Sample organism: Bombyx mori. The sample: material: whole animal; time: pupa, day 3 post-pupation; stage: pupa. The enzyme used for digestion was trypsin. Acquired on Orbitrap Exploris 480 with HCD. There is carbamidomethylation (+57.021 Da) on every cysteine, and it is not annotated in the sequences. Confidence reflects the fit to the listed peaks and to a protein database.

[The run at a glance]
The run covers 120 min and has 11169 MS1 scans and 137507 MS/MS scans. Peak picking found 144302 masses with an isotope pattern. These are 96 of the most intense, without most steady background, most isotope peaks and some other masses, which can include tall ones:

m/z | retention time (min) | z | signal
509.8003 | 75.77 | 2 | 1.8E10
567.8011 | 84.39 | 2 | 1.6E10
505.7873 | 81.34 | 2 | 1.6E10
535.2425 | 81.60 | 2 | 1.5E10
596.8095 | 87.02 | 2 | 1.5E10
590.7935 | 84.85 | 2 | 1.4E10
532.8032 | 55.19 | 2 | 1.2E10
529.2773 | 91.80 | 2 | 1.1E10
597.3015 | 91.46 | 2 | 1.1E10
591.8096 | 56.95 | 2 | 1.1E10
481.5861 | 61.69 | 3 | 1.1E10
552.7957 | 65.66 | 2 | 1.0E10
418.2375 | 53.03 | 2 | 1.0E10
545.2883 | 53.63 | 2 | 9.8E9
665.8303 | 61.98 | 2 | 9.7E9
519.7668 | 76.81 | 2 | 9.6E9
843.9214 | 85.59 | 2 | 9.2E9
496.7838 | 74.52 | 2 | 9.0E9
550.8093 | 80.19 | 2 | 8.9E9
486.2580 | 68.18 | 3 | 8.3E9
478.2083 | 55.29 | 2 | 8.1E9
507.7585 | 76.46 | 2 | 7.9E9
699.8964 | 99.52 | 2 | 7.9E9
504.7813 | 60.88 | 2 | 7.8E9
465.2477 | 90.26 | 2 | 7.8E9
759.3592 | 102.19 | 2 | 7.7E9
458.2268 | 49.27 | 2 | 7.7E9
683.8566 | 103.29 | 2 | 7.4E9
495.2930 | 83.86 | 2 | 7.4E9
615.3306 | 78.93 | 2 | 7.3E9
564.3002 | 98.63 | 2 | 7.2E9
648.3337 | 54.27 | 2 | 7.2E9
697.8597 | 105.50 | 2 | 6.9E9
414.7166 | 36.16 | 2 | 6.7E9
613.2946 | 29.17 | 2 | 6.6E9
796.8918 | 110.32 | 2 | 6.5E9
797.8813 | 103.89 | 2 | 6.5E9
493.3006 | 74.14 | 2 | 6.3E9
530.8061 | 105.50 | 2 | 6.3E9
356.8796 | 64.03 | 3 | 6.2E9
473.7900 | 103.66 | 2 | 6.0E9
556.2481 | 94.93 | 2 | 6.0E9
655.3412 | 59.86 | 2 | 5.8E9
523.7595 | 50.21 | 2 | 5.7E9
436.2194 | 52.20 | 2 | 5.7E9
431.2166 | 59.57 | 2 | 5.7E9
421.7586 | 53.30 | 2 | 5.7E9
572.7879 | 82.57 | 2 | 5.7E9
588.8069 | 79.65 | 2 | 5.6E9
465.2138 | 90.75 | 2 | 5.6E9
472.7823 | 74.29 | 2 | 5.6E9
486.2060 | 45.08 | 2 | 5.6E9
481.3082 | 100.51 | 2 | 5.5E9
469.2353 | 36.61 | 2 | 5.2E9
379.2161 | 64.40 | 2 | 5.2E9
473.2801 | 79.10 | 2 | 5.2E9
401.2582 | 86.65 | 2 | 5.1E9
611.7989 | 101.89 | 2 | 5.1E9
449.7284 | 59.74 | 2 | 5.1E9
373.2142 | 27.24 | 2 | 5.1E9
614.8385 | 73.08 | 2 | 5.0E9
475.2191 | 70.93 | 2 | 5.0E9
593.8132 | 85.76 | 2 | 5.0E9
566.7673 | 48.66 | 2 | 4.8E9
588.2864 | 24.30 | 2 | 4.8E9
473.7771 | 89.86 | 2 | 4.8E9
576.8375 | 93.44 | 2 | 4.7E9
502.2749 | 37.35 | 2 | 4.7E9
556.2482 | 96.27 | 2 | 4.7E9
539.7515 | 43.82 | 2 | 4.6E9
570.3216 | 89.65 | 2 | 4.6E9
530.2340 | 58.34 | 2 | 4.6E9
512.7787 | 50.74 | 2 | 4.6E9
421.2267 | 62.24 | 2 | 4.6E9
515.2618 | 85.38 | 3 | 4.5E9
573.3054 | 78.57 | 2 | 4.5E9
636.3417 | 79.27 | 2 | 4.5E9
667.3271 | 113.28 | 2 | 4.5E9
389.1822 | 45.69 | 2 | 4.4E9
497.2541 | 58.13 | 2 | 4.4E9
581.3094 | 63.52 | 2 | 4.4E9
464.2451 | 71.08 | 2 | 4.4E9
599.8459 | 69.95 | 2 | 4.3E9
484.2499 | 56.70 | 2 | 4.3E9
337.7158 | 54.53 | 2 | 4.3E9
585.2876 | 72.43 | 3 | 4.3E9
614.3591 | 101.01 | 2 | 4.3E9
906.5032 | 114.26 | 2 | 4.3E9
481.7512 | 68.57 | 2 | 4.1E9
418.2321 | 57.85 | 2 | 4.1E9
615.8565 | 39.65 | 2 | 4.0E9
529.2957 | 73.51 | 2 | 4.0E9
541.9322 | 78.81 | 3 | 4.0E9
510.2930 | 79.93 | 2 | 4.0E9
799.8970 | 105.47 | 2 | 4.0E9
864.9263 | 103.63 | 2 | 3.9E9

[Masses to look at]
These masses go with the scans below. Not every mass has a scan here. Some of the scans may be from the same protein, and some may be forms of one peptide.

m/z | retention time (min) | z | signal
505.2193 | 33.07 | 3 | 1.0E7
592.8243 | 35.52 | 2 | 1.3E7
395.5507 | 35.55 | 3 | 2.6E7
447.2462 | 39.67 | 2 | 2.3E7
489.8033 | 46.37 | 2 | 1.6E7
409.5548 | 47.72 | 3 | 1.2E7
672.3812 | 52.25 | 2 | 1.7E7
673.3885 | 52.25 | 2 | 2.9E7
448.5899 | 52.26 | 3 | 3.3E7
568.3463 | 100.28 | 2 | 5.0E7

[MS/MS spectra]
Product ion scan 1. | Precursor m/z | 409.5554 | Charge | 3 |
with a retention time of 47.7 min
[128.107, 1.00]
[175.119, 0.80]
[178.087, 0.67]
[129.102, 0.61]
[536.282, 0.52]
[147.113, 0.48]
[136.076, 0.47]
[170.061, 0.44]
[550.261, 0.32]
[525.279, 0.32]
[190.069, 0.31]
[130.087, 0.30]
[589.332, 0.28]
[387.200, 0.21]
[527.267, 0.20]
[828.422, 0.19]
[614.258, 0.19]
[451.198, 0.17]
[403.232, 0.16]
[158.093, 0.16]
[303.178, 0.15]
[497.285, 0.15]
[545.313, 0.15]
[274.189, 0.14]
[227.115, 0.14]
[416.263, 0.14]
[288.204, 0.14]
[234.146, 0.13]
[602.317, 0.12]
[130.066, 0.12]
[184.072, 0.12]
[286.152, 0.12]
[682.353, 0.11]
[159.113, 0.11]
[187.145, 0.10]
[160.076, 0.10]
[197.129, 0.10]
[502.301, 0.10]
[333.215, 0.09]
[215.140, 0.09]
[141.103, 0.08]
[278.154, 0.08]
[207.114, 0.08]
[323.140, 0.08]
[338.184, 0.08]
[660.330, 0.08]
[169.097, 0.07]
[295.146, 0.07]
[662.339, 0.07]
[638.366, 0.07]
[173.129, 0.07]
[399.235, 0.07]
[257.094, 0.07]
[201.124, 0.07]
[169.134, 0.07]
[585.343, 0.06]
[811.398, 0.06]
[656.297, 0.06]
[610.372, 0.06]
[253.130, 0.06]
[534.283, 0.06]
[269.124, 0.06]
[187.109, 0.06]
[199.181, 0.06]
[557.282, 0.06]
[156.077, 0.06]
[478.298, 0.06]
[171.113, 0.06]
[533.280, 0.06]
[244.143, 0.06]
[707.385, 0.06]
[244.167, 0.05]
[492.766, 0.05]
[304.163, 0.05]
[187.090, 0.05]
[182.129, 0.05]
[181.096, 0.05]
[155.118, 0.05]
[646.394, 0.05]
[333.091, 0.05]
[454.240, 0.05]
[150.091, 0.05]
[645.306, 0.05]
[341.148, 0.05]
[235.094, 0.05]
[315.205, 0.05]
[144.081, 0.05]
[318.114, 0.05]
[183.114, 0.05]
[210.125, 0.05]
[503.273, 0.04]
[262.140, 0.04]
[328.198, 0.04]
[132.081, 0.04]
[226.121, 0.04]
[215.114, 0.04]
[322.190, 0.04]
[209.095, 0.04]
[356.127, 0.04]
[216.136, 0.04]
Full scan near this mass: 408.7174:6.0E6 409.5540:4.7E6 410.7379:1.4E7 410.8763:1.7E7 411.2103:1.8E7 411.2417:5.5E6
Suggested sequence: [Acetyl]-LSRPADELQR
How sure: fairly confident
Other candidates: -
From: Nesprin-1 (A0A8R2LZD3)
Ion assignments: 128.107 [a1]; 175.119 [y1]; 536.282 [y9++]; 828.422 [y7]; 158.093 [y1-NH3]; 303.178 [y2]; 416.263 [y3]; 286.152 [y2-NH3]; 682.353 [b6]; 215.140 [a2]; 660.330 [y5]; 399.235 [b3]; 811.398 [b7]; 492.766 [y8++]

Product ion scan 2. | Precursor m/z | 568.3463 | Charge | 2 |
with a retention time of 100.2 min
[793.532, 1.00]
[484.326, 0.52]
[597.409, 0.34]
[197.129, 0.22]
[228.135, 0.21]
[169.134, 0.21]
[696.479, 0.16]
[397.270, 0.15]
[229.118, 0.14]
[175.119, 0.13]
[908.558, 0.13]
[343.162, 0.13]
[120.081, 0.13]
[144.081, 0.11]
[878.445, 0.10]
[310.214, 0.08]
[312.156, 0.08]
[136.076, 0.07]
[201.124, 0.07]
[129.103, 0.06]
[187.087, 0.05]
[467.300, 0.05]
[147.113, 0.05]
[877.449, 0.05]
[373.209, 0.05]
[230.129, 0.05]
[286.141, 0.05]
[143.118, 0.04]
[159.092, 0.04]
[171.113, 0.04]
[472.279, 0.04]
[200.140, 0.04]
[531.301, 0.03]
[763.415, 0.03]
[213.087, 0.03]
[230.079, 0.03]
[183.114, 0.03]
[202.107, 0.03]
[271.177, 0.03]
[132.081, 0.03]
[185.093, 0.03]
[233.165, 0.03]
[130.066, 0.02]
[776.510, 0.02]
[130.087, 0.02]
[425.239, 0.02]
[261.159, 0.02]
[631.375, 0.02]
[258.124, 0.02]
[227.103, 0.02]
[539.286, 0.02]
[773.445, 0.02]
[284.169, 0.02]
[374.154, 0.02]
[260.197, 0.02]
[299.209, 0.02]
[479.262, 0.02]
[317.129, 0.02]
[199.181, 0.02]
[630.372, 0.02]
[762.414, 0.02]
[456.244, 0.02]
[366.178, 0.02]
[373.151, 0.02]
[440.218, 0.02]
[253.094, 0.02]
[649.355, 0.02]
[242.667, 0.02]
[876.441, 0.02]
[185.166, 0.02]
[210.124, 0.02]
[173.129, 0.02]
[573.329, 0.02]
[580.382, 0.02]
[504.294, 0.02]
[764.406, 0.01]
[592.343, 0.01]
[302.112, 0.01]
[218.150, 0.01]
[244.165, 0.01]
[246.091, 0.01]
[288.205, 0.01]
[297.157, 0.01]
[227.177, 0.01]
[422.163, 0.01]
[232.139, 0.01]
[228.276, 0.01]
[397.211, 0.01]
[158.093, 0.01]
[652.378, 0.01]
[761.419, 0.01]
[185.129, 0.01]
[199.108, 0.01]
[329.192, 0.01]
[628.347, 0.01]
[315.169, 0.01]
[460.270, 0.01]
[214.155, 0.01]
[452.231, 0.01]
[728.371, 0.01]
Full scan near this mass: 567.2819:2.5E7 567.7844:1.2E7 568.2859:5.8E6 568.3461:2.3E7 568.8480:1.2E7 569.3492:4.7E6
Suggested sequence: GGLDPVLPVLR
How sure: confident
Other candidates: -
From: Nesprin-1 (A0A8R2LZD3)
Ion assignments: 793.532 [y7]; 484.326 [y4]; 597.409 [y5]; 197.129 [internal PV]; 228.135 [b3]; 169.134 [internal PV-CO]; 696.479 [y6]; 397.270 [y7++]; 229.118 [internal LD]; 175.119 [y1]; 908.558 [y8]; 343.162 [b4]; 310.214 [internal PVL]; 312.156 [internal DPV]; 201.124 [internal LD-CO]; 467.300 [y4-NH3]; 286.141 [internal GLD]; 143.118 [internal GL-CO]; 171.113 [internal GL]; 200.140 [a3]; 213.087 [internal DP]; 271.177 [y2-NH3]; 185.093 [internal DP-CO]; 776.510 [y7-NH3]; 425.239 [internal LDPV]; 539.286 [b6]; 299.209 [y5++]; 440.218 [b5]; 210.124 [b3-H2O]; 580.382 [y5-NH3]; 288.205 [y2]; 158.093 [y1-NH3]; 315.169 [a4]
Further peaks fit a co-eluting peptide: AWDMVAVWR, charge 2, m/z 567.28; its peaks: 258.124 [b2]; 373.151 [b3]; 460.270 [y3]; 630.372 [y5]; 761.419 [y6]; 876.441 [y7]

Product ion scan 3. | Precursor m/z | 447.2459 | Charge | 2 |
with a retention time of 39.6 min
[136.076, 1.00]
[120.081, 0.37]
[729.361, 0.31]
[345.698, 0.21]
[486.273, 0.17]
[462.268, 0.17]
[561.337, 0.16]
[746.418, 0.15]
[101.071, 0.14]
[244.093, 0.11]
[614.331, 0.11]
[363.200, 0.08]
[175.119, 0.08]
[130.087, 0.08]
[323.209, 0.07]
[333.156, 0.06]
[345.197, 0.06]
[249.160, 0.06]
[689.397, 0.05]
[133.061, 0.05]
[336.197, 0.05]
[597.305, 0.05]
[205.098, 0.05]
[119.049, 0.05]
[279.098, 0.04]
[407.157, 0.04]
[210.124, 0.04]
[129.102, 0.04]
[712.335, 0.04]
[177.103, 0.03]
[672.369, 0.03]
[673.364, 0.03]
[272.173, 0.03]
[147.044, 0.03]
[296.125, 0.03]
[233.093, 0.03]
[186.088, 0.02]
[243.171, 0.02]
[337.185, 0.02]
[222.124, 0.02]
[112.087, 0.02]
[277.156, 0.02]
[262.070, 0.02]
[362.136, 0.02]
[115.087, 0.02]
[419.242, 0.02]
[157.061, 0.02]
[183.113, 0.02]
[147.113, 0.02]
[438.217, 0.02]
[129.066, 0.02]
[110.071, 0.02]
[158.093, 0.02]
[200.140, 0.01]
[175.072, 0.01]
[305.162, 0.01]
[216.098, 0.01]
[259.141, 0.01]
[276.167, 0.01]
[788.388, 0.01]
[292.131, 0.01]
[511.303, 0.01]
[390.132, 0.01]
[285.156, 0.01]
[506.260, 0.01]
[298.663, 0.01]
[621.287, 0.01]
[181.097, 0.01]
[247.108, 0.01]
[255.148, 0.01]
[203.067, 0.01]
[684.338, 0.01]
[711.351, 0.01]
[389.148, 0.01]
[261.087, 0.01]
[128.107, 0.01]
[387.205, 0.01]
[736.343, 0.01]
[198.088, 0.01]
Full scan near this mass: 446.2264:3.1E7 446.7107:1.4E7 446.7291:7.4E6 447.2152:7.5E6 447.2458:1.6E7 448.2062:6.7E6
Suggested sequence: FGQVVSTR
How sure: confident
Other candidates: -
From: Protein alan shepard (A0A8R2DN29)
Ion assignments: 120.081 [immonium F]; 462.268 [y4]; 561.337 [y5]; 746.418 [y7]; 101.071 [immonium Q]; 363.200 [y3]; 175.119 [y1]; 333.156 [b3]; 689.397 [y6]; 336.197 [y6-H2O++]; 205.098 [b2]; 177.103 [a2]; 672.369 [y6-NH3]; 112.087 [immonium R-NH3]; 158.093 [y1-NH3]; 305.162 [a3]; 259.141 [y2-NH3]; 276.167 [y2]; 285.156 [internal GQV]

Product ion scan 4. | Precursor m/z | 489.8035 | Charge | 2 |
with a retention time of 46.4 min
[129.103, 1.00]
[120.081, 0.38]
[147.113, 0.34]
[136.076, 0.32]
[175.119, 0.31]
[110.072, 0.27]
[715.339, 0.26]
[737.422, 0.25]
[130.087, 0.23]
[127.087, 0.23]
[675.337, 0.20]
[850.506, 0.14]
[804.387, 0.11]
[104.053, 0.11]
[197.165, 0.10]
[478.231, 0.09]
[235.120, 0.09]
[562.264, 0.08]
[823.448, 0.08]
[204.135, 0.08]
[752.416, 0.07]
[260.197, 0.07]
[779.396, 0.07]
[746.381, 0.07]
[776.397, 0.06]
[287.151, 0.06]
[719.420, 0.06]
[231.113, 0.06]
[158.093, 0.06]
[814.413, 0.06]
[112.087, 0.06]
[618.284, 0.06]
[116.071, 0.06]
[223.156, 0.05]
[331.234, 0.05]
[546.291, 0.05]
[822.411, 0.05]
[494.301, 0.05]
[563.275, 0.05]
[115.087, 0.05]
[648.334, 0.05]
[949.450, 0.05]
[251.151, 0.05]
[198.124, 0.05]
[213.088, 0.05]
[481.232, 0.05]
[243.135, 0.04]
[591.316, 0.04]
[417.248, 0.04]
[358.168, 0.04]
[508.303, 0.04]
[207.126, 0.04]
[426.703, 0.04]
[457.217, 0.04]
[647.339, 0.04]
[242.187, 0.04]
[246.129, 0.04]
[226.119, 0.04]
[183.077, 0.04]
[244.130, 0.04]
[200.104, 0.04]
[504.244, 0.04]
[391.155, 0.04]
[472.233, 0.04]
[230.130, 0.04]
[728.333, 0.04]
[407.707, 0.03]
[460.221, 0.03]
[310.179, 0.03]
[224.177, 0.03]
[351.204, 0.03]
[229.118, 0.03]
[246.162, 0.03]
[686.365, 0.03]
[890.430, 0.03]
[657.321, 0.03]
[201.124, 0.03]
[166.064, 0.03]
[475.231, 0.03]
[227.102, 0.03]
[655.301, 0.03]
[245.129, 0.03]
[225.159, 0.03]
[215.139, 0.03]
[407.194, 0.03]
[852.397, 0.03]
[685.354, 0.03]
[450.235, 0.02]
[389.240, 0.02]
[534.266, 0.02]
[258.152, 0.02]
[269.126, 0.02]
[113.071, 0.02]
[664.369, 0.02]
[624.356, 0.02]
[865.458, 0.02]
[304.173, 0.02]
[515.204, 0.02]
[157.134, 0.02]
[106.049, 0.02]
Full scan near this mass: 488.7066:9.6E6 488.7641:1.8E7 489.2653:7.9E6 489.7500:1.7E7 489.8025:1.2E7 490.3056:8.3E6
Suggested sequence: KLSGVYALK
How sure: confident
Other candidates: -
From: Nesprin-1 (A0A8R2LZD3)
Ion assignments: 129.103 [y1-H2O]; 147.113 [y1]; 136.076 [immonium Y]; 737.422 [y7]; 130.087 [y1-NH3]; 850.506 [y8]; 260.197 [y2]; 331.234 [y3]; 494.301 [y4]; 417.248 [y8-NH3++]; 242.187 [b2]; 226.119 [internal SGV-H2O]; 244.130 [internal SGV]; 224.177 [b2-H2O]; 351.204 [b7-H2O++]; 225.159 [b2-NH3]; 407.194 [internal SGVY]
Further peaks fit a co-eluting peptide: KIEFPHPNEEAR, charge 3, m/z 489.59; its peaks: 175.119 [y1]; 504.244 [y4]; 618.284 [y5]; 715.339 [y6]; 752.416 [b6]; 852.397 [y7]; 949.450 [y8]

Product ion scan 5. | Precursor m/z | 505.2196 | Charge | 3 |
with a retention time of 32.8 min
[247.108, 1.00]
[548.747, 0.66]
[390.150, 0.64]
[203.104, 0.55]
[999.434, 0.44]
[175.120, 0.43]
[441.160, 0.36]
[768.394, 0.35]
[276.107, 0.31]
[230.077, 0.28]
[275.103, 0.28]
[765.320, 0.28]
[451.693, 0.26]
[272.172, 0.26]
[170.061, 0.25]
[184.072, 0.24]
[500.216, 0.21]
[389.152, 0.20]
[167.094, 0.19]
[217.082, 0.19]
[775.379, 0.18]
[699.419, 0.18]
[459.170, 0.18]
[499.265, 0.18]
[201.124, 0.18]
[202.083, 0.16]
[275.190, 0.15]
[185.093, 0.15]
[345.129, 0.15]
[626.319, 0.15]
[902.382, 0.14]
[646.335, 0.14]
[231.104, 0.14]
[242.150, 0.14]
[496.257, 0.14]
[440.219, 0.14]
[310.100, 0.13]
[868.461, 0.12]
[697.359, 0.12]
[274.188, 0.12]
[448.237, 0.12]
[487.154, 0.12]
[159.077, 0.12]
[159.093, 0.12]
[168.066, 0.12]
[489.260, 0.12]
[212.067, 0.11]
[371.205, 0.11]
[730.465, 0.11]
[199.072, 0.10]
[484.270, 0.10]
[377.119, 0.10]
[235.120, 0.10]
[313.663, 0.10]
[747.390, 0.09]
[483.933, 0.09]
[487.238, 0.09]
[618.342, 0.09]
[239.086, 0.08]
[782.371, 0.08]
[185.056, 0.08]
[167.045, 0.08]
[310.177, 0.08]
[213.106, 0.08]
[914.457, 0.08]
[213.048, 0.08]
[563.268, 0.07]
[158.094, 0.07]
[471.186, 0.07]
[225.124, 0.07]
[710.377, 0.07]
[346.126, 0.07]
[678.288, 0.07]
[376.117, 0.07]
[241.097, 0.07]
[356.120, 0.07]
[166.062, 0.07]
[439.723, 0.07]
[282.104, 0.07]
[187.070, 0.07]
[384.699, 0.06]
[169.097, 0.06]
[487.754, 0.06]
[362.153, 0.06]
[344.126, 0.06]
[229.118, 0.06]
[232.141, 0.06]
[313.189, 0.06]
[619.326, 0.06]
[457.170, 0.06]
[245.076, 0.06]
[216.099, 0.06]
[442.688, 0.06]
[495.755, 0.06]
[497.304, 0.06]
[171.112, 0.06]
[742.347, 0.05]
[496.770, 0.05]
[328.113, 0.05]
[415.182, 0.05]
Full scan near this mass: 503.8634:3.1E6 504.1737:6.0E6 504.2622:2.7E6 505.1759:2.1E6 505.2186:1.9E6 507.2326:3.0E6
Suggested sequence: TEDAPPHSDDICR at M+1
How sure: confident
Other candidates: -
From: Nesprin-1 (A0A8R2LZD3)
Ion assignments: 548.747 [y9++]; 203.104 [a2]; 999.434 [y8]; 175.120 [y1]; 765.320 [y6]; 451.693 [y7++]; 500.216 [y8++]; 389.152 [internal DIC]; 902.382 [y7]; 448.237 [y3]; 563.268 [y4]; 158.094 [y1-NH3]; 346.126 [b3]; 678.288 [y5]; 442.688 [y7-H2O++]; 328.113 [b3-H2O]

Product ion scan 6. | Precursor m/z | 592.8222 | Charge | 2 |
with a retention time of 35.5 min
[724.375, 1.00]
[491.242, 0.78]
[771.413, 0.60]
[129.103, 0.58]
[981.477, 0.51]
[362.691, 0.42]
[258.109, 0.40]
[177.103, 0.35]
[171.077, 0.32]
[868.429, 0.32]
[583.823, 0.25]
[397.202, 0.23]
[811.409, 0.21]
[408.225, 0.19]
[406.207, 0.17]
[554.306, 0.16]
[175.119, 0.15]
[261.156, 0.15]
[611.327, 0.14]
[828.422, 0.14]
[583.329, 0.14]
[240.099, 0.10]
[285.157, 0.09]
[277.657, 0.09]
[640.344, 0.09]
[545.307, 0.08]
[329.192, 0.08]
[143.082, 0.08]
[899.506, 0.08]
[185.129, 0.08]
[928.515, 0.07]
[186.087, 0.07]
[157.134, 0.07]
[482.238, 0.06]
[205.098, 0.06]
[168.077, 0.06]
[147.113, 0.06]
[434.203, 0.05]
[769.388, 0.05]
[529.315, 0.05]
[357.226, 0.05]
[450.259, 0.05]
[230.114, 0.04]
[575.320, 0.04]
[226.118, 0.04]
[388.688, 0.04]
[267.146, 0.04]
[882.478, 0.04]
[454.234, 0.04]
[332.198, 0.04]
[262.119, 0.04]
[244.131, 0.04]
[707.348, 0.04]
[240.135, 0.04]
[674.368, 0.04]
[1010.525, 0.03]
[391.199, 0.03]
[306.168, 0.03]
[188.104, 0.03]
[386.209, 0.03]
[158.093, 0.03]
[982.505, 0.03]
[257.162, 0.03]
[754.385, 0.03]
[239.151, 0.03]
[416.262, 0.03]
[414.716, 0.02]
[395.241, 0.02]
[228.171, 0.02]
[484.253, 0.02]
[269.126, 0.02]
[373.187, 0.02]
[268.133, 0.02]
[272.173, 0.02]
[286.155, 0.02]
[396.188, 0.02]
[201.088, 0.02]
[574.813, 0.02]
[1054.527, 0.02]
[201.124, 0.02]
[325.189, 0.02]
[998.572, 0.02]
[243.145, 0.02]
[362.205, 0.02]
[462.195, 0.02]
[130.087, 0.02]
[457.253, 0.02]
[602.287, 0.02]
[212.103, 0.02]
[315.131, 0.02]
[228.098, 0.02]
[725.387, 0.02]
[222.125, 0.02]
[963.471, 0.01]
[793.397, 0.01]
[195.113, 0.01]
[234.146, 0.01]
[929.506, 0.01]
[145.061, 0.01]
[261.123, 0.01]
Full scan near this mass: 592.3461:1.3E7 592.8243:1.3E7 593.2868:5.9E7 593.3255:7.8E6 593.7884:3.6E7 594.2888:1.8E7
Against scan 1, this peptide measures about 42.01 Da lighter. Shared peaks include that scan's y1, y3 and y7. Moved by the same mass: that scan's b3 to 357.226, b6 to 640.344, b7 to 769.388.
Suggested sequence: LSRPADELQR
How sure: fairly confident
Other candidates: -
From: Nesprin-1 (A0A8R2LZD3)
Ion assignments: 583.823 [precursor-H2O++]; 406.207 [y7-NH3++]; 175.119 [y1]; 828.422 [y7]; 640.344 [b6]; 545.307 [y4]; 769.388 [b7]; 357.226 [b3]; 882.478 [b8]; 1010.525 [b9]; 158.093 [y1-NH3]; 416.262 [y3]; 414.716 [y7++]; 484.253 [y8-NH3++]; 286.155 [y2-NH3]; 1054.527 [y9-NH3]; 201.124 [b2]

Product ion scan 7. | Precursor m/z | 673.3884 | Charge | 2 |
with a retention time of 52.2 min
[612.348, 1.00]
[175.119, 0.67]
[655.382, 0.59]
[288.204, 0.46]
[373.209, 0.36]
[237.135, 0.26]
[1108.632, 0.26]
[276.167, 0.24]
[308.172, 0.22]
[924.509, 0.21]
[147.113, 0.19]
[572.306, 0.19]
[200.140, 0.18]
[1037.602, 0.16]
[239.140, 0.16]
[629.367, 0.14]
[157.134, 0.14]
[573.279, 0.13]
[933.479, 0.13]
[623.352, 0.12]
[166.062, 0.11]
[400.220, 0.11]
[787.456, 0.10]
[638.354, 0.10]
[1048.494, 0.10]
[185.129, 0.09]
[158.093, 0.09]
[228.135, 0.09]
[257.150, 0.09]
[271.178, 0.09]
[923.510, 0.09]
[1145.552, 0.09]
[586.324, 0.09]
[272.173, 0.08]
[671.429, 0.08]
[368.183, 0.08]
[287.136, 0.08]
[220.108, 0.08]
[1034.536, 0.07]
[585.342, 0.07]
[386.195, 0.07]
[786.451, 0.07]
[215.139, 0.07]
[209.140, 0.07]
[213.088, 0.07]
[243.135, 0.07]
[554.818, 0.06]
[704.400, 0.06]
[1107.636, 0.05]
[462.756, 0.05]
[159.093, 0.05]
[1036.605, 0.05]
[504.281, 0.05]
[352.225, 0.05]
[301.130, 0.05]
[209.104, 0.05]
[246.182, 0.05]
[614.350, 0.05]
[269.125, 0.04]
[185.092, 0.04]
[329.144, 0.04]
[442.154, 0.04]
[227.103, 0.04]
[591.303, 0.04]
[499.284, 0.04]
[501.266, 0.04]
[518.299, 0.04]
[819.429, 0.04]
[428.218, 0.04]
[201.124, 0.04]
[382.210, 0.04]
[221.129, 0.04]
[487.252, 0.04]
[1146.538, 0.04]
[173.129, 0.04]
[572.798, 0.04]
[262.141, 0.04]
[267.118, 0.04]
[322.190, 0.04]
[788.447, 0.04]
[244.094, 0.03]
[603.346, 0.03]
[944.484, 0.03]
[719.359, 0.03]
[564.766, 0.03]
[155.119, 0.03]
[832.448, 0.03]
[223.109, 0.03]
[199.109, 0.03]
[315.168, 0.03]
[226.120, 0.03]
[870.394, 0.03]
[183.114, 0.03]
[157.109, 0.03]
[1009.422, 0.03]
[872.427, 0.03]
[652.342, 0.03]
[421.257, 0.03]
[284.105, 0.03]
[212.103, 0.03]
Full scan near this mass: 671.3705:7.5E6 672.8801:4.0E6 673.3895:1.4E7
Suggested sequence: VHALHDAAQLLR at M+2
How sure: confident
Other candidates: -
From: Nesprin-1 (A0A8R2LZD3)
Ion assignments: 175.119 [y1]; 288.204 [y2]; 237.135 [b2]; 1108.632 [y10 13C]; 308.172 [b3]; 924.509 [y8 13C]; 787.456 [y7 13C]; 158.093 [y1-NH3]; 271.178 [y2-NH3]; 923.510 [y8]; 671.429 [y6]; 786.451 [y7]; 209.140 [a2]; 1107.636 [y10]; 322.190 [internal HAL]; 157.109 [y1-H2O]; 421.257 [b4]

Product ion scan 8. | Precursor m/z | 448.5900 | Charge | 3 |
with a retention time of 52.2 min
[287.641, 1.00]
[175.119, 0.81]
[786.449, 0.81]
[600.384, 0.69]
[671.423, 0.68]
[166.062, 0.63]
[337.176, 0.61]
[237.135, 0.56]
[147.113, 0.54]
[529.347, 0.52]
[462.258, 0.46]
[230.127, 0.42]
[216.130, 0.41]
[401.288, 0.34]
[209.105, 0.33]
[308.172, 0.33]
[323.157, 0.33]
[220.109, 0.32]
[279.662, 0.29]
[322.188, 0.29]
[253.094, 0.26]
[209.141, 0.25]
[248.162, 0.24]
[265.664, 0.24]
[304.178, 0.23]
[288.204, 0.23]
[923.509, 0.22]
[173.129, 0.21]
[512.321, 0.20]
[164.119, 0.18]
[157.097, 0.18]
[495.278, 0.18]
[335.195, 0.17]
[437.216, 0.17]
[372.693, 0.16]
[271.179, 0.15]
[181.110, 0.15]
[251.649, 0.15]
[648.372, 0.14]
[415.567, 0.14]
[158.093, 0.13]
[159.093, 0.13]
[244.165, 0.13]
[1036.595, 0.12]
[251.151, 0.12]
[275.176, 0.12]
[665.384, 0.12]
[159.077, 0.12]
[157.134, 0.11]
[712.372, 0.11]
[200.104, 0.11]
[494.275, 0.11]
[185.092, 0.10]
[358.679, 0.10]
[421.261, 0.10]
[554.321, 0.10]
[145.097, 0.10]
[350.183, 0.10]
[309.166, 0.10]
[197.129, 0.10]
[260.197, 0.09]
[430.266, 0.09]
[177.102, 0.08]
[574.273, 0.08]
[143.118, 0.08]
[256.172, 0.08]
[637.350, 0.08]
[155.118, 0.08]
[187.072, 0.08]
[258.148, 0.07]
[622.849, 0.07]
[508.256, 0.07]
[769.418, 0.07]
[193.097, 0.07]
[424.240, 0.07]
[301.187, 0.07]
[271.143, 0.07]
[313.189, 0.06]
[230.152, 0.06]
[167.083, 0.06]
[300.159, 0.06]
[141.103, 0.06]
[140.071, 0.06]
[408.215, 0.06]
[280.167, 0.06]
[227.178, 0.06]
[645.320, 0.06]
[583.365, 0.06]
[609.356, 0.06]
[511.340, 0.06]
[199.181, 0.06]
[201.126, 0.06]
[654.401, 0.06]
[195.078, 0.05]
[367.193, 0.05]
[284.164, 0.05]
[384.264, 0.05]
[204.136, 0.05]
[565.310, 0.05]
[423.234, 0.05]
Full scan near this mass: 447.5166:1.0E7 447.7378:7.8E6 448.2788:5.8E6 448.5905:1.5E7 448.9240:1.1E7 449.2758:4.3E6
Suggested sequence: VHALHDAAQLLR
How sure: confident
Other candidates: -
From: Nesprin-1 (A0A8R2LZD3)
Ion assignments: 175.119 [y1]; 786.449 [y7]; 600.384 [y5]; 671.423 [y6]; 337.176 [b6++]; 237.135 [b2]; 529.347 [y4]; 462.258 [y8++]; 401.288 [y3]; 209.105 [internal HA]; 308.172 [b3]; 279.662 [b5++]; 322.188 [internal HAL]; 253.094 [internal HD]; 209.141 [a2]; 288.204 [y2]; 923.509 [y8]; 512.321 [y4-NH3]; 437.216 [internal ALHD]; 372.693 [b7++]; 271.179 [y2-NH3]; 181.110 [internal HA-CO]; 415.567 [y11+++]; 158.093 [y1-NH3]; 1036.595 [y9]; 251.151 [internal LH]; 159.077 [internal DA-CO]; 200.104 [internal AQ]; 421.261 [b4]; 554.321 [y10++]; 187.072 [internal DA]; 622.849 [y11++]; 769.418 [y7-NH3]; 271.143 [internal AAQ]; 313.189 [internal AQL]; 408.215 [b8++]; 227.178 [internal LL]; 511.340 [y4-H2O]; 199.181 [internal LL-CO]; 654.401 [y6-NH3]; 384.264 [y3-NH3]

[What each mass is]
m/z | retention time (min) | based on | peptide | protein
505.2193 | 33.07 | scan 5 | TEDAPPHSDDICR at M+1 | Nesprin-1 (A0A8R2LZD3)
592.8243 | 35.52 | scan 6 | LSRPADELQR | Nesprin-1 (A0A8R2LZD3)
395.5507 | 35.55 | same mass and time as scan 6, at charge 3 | LSRPADELQR | Nesprin-1 (A0A8R2LZD3)
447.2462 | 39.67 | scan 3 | FGQVVSTR | Protein alan shepard (A0A8R2DN29)
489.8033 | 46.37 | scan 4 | KLSGVYALK | Nesprin-1 (A0A8R2LZD3)
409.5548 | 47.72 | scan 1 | [Acetyl]-LSRPADELQR | Nesprin-1 (A0A8R2LZD3)
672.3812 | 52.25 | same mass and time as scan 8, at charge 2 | VHALHDAAQLLR | Nesprin-1 (A0A8R2LZD3)
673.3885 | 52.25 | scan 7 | VHALHDAAQLLR at M+2 | Nesprin-1 (A0A8R2LZD3)
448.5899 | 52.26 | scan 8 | VHALHDAAQLLR | Nesprin-1 (A0A8R2LZD3)
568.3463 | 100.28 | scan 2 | GGLDPVLPVLR | Nesprin-1 (A0A8R2LZD3)

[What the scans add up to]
- Scans 1, 2, 4, 5, 6, 7 and 8: 5 peptides of Nesprin-1 (A0A8R2LZD3). These scans cover residues 16757-16766, 16785-16809, 16823-16831 and 16939-16949 of its 16957 residues.